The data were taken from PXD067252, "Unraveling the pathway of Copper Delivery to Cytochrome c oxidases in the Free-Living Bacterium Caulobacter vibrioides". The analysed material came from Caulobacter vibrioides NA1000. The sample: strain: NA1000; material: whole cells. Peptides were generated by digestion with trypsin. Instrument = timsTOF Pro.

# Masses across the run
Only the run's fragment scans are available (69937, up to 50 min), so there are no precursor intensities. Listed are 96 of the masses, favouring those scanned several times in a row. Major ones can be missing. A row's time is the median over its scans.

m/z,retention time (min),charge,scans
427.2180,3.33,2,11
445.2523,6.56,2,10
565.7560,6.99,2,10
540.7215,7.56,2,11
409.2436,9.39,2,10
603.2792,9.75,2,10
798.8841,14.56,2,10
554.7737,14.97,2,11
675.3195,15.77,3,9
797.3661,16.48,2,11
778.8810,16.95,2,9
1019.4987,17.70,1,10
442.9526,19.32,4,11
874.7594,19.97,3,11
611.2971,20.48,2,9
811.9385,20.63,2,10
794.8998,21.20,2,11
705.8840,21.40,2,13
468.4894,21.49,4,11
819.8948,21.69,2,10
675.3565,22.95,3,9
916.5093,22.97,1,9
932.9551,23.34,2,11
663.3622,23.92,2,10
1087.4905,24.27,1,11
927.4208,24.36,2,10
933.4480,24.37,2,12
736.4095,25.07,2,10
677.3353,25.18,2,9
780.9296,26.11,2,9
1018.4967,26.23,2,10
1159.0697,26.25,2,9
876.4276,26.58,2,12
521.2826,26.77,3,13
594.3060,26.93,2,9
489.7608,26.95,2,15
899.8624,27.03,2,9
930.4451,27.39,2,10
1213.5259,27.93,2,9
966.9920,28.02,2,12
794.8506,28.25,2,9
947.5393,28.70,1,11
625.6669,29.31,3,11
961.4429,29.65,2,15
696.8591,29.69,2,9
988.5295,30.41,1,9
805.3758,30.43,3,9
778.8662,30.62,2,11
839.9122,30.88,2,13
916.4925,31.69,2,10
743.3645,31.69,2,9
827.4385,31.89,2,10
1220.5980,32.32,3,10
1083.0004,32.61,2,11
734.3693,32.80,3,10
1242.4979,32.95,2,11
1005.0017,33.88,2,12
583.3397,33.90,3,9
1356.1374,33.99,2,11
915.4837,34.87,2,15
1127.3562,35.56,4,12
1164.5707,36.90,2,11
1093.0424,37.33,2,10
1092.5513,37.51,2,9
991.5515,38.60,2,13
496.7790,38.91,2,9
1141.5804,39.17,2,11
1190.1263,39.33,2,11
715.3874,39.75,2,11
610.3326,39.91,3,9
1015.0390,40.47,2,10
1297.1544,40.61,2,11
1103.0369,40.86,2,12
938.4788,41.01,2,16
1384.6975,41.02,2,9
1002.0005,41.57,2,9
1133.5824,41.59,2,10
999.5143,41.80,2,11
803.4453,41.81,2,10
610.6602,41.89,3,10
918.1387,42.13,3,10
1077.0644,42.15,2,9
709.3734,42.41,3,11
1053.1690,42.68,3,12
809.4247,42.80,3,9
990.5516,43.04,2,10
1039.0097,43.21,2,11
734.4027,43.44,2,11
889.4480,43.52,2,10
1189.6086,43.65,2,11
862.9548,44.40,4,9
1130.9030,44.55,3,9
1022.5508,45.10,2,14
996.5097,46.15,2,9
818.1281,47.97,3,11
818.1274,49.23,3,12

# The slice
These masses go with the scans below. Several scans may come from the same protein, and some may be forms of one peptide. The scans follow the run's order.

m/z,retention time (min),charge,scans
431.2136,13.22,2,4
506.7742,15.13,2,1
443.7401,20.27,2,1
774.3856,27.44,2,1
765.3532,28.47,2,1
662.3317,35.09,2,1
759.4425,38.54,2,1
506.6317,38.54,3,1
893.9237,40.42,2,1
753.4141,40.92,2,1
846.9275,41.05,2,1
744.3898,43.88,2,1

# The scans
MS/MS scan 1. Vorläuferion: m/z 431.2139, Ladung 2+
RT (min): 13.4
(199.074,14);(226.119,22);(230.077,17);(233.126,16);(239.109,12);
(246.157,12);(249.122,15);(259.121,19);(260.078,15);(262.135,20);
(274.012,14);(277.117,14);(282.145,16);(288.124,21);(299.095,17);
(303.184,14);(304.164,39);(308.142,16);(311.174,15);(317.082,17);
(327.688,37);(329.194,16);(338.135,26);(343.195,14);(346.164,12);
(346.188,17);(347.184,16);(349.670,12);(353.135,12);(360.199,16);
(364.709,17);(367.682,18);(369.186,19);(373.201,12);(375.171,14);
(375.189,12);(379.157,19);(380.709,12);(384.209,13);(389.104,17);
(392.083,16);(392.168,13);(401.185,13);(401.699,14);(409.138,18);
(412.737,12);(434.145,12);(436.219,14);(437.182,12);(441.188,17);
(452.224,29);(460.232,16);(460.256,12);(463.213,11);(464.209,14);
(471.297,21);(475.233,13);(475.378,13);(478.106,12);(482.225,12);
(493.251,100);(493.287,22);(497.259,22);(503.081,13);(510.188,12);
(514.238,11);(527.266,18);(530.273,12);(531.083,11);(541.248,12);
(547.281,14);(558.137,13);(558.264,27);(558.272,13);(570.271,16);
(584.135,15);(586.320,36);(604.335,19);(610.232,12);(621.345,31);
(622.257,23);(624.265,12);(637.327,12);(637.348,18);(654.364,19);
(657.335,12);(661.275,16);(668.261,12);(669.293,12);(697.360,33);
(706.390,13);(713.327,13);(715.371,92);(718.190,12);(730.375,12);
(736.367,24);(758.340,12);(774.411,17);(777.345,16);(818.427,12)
Fragment matches: none
Candidates: none found

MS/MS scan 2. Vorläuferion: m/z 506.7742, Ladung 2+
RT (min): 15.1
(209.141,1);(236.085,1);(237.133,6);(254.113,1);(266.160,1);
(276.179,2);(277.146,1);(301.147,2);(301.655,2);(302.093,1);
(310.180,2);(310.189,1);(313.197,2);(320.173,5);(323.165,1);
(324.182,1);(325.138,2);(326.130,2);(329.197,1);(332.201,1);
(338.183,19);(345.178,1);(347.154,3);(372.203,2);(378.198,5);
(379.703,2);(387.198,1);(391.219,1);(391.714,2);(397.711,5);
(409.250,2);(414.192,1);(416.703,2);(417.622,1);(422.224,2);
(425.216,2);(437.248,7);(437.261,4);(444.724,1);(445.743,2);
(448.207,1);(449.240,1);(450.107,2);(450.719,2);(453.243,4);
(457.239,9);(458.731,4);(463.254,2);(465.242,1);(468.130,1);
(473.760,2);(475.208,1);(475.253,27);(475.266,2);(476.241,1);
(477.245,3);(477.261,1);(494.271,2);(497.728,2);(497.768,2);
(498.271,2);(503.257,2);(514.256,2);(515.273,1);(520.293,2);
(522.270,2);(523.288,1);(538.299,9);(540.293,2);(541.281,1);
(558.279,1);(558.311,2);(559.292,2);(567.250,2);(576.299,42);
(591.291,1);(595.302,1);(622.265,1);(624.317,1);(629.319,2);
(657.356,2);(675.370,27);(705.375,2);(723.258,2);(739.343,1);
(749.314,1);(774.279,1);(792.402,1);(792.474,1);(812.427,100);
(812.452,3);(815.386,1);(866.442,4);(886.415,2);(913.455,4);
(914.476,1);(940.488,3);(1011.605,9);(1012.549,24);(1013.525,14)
Fragment matches: 378.198: y4, 475.253: y5 +P, 576.299: y6 +T, 675.370: y7 +V, 812.427: y8 +H, 463.254: y9²⁺ +L, 338.183: b3 +SLH, 437.248: b4 +V, 538.299: b5 +T, 866.442: b9, 457.239: y5-H2O, 657.356: y7-H2O, 397.711: y8-H2O²⁺, 320.173: b3-H2O, 520.293: b5-H2O, 310.189: a3, 497.768: precursor-H2O²⁺, 1012.549: precursor, 209.141: HV-CO internal, 237.133: HV internal, 498.271: precursor-H2O²⁺ isotope
Candidates: {"SLHVTPSSGK": "99%"}

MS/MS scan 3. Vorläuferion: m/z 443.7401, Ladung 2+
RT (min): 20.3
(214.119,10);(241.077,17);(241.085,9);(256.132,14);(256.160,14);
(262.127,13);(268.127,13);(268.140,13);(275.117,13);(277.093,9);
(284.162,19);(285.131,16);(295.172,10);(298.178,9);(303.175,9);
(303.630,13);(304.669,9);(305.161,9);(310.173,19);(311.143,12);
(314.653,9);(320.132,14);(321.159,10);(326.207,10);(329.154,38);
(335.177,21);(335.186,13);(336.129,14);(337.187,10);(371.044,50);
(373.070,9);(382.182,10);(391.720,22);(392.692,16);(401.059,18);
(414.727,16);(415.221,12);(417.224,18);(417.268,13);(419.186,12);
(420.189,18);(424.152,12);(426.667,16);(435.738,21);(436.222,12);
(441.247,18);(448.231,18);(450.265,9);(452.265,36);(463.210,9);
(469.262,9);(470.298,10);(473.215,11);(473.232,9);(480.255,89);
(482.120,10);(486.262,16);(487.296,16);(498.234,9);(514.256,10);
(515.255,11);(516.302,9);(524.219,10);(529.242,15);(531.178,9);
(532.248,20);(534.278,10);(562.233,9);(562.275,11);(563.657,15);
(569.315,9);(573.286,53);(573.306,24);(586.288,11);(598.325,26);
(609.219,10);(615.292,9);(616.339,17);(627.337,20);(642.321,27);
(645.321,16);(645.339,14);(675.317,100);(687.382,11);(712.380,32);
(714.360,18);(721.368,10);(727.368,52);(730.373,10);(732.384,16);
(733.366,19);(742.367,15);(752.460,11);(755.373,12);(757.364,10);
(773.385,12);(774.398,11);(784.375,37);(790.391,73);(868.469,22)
Fragment matches: none
Candidates: no reliable match

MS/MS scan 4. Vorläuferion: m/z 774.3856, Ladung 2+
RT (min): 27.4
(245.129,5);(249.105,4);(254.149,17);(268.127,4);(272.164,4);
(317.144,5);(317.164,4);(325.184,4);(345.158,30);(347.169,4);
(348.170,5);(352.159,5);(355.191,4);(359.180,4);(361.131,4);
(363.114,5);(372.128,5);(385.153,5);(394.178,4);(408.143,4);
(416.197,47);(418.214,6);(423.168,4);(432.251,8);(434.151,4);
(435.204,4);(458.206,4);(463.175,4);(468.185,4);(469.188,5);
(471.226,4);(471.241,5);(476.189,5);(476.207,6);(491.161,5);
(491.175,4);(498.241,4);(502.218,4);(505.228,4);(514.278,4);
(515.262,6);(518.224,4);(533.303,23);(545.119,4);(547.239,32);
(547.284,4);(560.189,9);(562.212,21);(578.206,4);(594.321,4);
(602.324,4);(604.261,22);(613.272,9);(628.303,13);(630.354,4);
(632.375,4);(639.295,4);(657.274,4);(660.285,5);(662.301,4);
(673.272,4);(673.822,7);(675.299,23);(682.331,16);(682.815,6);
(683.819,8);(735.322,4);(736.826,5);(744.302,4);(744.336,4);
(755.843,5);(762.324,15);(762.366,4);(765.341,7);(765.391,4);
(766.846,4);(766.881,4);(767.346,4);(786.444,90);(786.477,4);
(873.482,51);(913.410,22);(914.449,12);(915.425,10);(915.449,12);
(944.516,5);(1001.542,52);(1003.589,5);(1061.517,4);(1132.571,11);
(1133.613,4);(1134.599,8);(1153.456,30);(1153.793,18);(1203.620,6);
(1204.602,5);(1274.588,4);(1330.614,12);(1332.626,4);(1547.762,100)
Fragment matches: 432.251: y4, 533.303: y5 +T, 632.375: y6 +V, 786.444: y8 +PG, 873.482: y9 +S, 944.516: y10 +A, 1001.542: y11 +G, 1132.571: y12 +M, 1203.620: y13 +A, 682.331: y14²⁺ +C(cam), 345.158: b3 +IAC(cam), 416.197: b4 +A, 547.239: b5 +M, 604.261: b6 +G, 675.299: b7 +A, 762.324: b8 +S, 1274.588: b14, 673.822: y14-NH3²⁺, 657.274: b7-H2O, 744.302: b8-H2O, 317.164: a3, 765.391: precursor-H2O²⁺, 1547.762: precursor, 254.149: PGV internal, 363.114: C(cam)AM internal, 434.151: AC(cam)AM internal
Candidates: {"IAC(cam)AMGASPGVTGTVR": "99%"}

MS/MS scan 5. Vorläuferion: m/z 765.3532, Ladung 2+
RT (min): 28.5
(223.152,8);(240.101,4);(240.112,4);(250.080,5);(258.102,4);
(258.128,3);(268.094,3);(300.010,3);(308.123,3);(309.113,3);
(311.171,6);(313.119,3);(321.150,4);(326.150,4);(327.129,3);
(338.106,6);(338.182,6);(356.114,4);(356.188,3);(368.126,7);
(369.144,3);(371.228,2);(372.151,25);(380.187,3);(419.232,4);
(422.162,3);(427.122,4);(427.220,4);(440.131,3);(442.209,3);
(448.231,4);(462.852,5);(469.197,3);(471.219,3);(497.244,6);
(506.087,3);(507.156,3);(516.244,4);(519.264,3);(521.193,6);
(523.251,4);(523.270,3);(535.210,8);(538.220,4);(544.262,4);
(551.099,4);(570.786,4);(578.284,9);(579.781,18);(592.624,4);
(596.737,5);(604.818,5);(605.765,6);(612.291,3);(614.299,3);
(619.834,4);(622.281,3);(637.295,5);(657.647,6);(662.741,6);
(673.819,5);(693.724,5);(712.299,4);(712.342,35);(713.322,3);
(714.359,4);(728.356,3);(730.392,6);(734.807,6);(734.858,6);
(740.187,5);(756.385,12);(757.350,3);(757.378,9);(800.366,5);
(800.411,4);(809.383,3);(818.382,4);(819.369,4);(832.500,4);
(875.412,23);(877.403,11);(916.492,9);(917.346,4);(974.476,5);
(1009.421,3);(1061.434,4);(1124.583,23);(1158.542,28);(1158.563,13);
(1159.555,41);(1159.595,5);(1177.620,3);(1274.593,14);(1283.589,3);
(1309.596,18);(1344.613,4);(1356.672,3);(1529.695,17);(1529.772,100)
Fragment matches: 338.182: y2 +YR, 712.342: y5 +PNY, 875.412: y6 +Y, 974.476: y7 +V, 1158.563: y9 +PS, 579.781: y9²⁺, 637.295: y10²⁺ +D, 1344.613: y11 +A, 372.151: b4, 469.197: b5 +P, 818.382: b8 +SVY, 321.150: y2-NH3, 570.786: y9-H2O²⁺, 240.101: b3-NH3, 538.220: b6-H2O, 800.366: b8-H2O, 1529.695: precursor
Candidates: {"NAADPSVYPNYYR": "99%"}

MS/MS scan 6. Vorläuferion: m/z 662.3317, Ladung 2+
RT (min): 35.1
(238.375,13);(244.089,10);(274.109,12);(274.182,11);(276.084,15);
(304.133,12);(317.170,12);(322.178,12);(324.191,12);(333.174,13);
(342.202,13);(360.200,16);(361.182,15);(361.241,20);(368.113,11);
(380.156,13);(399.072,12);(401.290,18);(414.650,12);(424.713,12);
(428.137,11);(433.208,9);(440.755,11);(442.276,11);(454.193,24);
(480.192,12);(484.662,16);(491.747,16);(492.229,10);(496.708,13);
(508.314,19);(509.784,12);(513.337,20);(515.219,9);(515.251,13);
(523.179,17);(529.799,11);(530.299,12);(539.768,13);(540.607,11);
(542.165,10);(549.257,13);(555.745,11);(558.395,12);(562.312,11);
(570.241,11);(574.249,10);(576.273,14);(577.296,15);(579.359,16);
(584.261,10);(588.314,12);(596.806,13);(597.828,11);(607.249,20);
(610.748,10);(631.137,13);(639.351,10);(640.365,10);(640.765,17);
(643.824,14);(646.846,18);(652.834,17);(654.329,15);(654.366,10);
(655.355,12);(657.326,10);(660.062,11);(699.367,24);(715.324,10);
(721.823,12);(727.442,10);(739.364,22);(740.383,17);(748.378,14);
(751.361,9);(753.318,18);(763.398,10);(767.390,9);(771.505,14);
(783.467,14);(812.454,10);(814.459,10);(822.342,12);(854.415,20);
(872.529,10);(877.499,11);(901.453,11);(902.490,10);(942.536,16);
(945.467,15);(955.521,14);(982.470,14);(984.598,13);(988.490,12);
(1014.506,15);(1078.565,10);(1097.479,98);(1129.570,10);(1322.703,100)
Fragment matches: 361.241: y3 +LTK, 508.314: y4 +F, 579.359: y5 +A, 854.415: y7 +DC(cam), 982.470: y8 +Q, 1097.479: y9 +D, 549.257: y9²⁺, 342.202: b3 +LLD, 562.312: y5-NH3, 361.182: y6-H2O²⁺, 324.191: b3-H2O
Candidates: {"LLDQDC(cam)AFLTK": "99%"}

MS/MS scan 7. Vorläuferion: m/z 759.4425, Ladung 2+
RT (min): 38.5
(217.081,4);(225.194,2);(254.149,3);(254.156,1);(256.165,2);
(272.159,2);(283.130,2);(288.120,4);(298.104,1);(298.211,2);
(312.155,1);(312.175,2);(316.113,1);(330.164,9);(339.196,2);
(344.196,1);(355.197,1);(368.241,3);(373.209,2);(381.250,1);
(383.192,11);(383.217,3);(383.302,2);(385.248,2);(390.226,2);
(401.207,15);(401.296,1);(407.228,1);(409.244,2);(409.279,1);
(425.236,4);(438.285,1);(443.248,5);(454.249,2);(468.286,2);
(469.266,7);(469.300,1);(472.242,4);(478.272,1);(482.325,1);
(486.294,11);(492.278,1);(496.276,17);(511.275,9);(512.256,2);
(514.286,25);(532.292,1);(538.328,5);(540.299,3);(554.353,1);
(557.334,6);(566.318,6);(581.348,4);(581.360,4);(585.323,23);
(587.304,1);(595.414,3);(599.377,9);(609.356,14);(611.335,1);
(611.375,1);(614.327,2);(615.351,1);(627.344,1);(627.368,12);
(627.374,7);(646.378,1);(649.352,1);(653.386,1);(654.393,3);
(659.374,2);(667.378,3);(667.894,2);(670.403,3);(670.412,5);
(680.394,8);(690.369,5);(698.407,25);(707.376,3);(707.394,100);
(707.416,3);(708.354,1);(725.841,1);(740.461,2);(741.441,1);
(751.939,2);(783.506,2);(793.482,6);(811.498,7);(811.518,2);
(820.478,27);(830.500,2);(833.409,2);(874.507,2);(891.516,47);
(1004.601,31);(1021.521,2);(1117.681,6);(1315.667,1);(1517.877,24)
Fragment matches: 312.175: y2 +HR, 383.217: y3 +A, 454.249: y4 +A, 511.275: y5 +G, 707.394: y7 +PV, 820.478: y8 +L, 891.516: y9 +A, 1004.601: y10 +L, 1117.681: y11 +L, 667.378: y13²⁺ +SE, 272.159: b3 +LAS, 401.207: b4 +E, 514.286: b5 +L, 627.374: b6 +L, 698.407: b7 +A, 811.498: b8 +L, 690.369: y7-NH3, 615.351: y12-NH3²⁺, 254.149: b3-H2O, 383.192: b4-H2O, 496.276: b5-H2O, 609.356: b6-H2O, 680.394: b7-H2O, 793.482: b8-H2O, 373.209: a4, 486.294: a5, 599.377: a6, 670.412: a7, 1517.877: precursor, 217.081: SE internal, 288.120: ASE internal, 298.211: LLA internal, 312.155: SEL-H2O internal, 330.164: SEL internal, 381.250: ALPV internal, 443.248: SELL internal
Candidates: {"LASELLALPVGAAHR": "99%"}

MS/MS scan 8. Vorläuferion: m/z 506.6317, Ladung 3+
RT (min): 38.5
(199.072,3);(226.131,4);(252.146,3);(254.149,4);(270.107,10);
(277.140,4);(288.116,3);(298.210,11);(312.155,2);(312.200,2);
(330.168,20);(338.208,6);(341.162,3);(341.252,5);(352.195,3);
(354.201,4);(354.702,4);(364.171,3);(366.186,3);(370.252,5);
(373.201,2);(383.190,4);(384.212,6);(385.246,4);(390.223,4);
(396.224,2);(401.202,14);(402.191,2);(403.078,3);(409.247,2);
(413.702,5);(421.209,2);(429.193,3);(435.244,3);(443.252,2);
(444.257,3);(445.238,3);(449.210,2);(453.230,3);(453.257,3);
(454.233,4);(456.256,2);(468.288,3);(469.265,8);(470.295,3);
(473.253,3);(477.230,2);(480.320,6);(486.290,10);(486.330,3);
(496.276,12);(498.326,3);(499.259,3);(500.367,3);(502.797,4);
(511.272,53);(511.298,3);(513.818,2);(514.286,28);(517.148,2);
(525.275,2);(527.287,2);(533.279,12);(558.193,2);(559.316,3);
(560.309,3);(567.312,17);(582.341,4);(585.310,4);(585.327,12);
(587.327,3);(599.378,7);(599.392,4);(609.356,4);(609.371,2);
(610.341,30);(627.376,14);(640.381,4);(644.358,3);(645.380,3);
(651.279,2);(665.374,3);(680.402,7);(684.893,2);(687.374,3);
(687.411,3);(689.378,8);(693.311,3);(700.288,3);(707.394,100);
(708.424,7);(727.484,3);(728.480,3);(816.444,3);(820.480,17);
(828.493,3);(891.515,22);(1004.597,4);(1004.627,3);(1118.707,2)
Same neutral mass as scan 7, in a different charge state and at about the same time. Recurring here: scan 7's b4, b5, b6, y5, y7, y8, y9 and y10.
Fragment matches: 511.272: y5, 610.341: y6 +V, 707.394: y7 +P, 354.201: y7²⁺, 820.480: y8 +L, 891.515: y9 +A, 1004.597: y10 +L, 401.202: b4, 514.286: b5 +L, 627.376: b6 +L, 366.186: y3-NH3, 254.149: b3-H2O, 383.190: b4-H2O, 496.276: b5-H2O, 609.356: b6-H2O, 680.402: b7-H2O, 486.290: a5, 599.378: a6, 270.107: ASE-H2O internal, 288.116: ASE internal, 298.210: LLA internal, 312.155: SEL-H2O internal, 330.168: SEL internal, 396.224: PVGAA internal, 443.252: SELL internal, 533.279: PVGAAH internal
Candidates: {"LASELLALPVGAAHR": "99%"}

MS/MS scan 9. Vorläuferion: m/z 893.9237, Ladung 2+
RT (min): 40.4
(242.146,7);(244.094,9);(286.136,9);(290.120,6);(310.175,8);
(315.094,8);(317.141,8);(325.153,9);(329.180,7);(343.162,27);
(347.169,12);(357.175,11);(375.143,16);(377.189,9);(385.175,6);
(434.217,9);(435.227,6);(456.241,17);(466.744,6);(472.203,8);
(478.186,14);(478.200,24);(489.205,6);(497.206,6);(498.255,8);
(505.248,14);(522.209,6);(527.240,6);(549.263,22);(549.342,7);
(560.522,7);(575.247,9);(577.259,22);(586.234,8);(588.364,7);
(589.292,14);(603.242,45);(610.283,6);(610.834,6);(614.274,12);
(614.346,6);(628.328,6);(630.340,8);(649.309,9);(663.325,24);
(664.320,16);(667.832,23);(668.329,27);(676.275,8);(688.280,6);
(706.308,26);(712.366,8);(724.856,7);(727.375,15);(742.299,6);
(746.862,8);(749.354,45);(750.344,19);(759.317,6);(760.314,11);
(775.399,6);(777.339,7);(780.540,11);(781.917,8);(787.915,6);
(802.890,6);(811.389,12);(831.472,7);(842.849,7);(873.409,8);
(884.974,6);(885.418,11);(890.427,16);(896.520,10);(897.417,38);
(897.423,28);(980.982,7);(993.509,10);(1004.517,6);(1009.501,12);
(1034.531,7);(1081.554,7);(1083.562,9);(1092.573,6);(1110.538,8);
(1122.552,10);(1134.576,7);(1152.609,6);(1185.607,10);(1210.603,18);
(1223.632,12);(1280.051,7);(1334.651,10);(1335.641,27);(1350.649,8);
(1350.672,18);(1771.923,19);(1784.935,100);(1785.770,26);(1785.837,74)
Fragment matches: 434.217: y4, 505.248: y5 +A, 663.325: y7 +GT, 750.344: y8 +S, 897.423: y9 +F, 1081.554: y11 +AL, 1210.603: y12 +E, 478.200: b4, 577.259: b5 +V, 706.308: b6 +E, 777.339: b7 +A, 890.427: b8 +L, 688.280: b6-H2O, 759.317: b7-H2O, 760.314: b7-NH3, 873.409: b8-NH3, 1335.641: b13-H2O, 549.263: a5, 885.418: precursor-NH3²⁺, 357.175: QVE internal
Candidates: {"YDAQVEALFSGTAGAMR": "99%"}
Probably co-isolated: MDGALDPSEAIVEIGDR [z=2] - 347.169: y3, 589.292: y5, 603.242: b6, 1185.607: y11

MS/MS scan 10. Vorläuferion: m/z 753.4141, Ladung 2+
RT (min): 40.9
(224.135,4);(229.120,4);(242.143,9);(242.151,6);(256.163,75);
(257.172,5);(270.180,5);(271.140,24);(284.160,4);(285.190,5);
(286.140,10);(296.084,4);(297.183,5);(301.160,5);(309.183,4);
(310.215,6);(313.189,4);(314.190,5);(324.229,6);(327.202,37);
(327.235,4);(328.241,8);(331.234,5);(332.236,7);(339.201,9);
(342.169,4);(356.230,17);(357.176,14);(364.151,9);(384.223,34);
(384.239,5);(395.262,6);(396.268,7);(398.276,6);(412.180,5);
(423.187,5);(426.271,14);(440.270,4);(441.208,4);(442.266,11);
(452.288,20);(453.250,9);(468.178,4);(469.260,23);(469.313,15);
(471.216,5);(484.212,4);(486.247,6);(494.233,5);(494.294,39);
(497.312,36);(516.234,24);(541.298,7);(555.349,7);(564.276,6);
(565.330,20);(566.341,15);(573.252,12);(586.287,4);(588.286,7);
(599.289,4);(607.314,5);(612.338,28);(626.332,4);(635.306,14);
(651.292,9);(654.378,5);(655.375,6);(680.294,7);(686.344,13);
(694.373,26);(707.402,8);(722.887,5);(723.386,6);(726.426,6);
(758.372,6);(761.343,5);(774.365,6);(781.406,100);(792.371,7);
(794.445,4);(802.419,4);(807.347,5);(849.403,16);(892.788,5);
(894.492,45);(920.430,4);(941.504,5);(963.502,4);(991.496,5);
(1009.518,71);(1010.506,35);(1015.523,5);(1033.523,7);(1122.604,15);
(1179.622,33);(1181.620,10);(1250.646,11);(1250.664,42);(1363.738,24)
Fragment matches: 331.234: y3 +LAK, 494.294: y4 +Y, 565.330: y5 +A, 694.373: y6 +E, 781.406: y7 +S, 894.492: y8 +L, 1009.518: y9 +D, 1122.604: y10 +L, 1179.622: y11 +G, 1250.664: y12 +A, 1363.738: y13 +L, 256.163: b3 +AAL, 327.202: b4 +A, 384.223: b5 +G, 497.312: b6 +L, 612.338: b7 +D, 941.504: b10 +LSE, 991.496: y9-H2O, 707.402: b8-H2O, 794.445: b9-H2O, 356.230: a5, 469.313: a6, 229.120: LD internal, 242.151: LAG internal, 286.140: GLD internal, 313.189: ALAG internal, 357.176: AGLD internal, 364.151: EAY internal
Candidates: {"AALAGLDLSEAYLAK": "99%"}

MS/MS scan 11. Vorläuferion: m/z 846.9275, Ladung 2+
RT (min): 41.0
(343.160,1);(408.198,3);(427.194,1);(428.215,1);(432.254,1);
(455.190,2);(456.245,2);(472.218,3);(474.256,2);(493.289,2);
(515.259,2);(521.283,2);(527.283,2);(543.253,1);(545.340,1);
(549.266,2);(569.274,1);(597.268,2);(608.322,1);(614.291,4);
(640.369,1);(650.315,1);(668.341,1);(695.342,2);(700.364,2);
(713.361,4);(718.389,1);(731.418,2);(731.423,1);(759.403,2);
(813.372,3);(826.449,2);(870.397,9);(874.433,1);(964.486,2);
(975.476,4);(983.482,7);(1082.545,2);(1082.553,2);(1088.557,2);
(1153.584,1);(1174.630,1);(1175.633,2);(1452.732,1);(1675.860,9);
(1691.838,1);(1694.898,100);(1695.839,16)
Fragment matches: 759.403: y7, 874.433: y8 +D, 975.476: y9 +T, 1088.557: y10 +L, 474.256: b5, 718.389: b7 +ML, 456.245: b5-H2O, 700.364: b7-H2O
Candidates: {"SATLTMLTDGDAIDLR": "90%"}

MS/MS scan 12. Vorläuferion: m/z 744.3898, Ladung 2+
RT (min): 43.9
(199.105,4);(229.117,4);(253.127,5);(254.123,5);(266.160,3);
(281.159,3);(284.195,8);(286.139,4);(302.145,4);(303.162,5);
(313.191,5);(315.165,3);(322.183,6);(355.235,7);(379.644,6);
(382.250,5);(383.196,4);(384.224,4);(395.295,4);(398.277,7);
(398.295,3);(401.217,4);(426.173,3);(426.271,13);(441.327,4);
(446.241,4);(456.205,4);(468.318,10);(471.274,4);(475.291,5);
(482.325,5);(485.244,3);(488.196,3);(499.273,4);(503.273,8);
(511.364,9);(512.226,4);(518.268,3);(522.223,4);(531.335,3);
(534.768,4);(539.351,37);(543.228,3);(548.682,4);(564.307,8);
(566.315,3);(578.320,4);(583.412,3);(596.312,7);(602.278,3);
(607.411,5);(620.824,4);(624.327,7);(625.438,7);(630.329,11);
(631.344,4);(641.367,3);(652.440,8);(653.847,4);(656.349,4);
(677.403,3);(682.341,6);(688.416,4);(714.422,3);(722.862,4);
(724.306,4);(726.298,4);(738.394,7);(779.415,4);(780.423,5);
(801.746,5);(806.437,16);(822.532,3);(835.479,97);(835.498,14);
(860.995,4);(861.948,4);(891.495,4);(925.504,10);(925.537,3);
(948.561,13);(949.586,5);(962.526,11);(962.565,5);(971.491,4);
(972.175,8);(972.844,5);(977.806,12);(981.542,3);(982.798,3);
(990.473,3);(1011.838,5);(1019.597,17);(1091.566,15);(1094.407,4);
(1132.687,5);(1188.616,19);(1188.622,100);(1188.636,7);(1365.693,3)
Fragment matches: 322.183: y2 +FR, 564.307: y4 +EI, 677.403: y5 +I, 806.437: y6 +E, 962.526: y8 +GV, 1091.566: y9 +E, 1188.622: y10 +P, 630.329: y11²⁺ +A, 229.117: b2 +DL, 682.341: b7, 286.139: EGV internal
Candidates: {"DLAPEGVEIEIFR": "99%"}

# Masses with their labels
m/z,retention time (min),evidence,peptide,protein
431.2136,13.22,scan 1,unlabelled,-
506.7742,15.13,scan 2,SLHVTPSSGK,Cyanophycinase (A0A0H3C454)
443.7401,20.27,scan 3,unlabelled,-
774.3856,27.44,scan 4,IAC(cam)AMGASPGVTGTVR,NADPH-dependent FMN reductase family protein (A0A0H3C714)
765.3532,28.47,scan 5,NAADPSVYPNYYR,Methyltransferase (A0A0H3C786)
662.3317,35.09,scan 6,LLDQDC(cam)AFLTK,Methyltransferase (A0A0H3C786)
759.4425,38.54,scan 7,LASELLALPVGAAHR,Cyanophycinase (A0A0H3C454)
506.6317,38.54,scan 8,LASELLALPVGAAHR,Cyanophycinase (A0A0H3C454)
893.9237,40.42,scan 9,YDAQVEALFSGTAGAMR,Methyltransferase (A0A0H3C786)
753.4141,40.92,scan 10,AALAGLDLSEAYLAK,Methyltransferase (A0A0H3C786)
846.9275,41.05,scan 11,SATLTMLTDGDAIDLR,Cyanophycinase (A0A0H3C454)
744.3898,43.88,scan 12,DLAPEGVEIEIFR,NADPH-dependent FMN reductase family protein (A0A0H3C714)

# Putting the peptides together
- Scans 2, 7, 8 and 11: 3 peptides of Cyanophycinase (CCNA_00613, A0A0H3C454). These scans cover residues 334-359 and 376-390 of its 447 residues.
- Scans 4 and 12: 2 peptides of NADPH-dependent FMN reductase family protein (CCNA_01605, A0A0H3C714). These scans cover residues 25-37 and 104-119 of its 179 residues.
- Scans 5, 6, 9 and 10: 4 peptides of Methyltransferase (CCNA_01388, A0A0H3C786). These scans cover residues 126-138, 157-173, 215-229 and 336-346 of its 355 residues.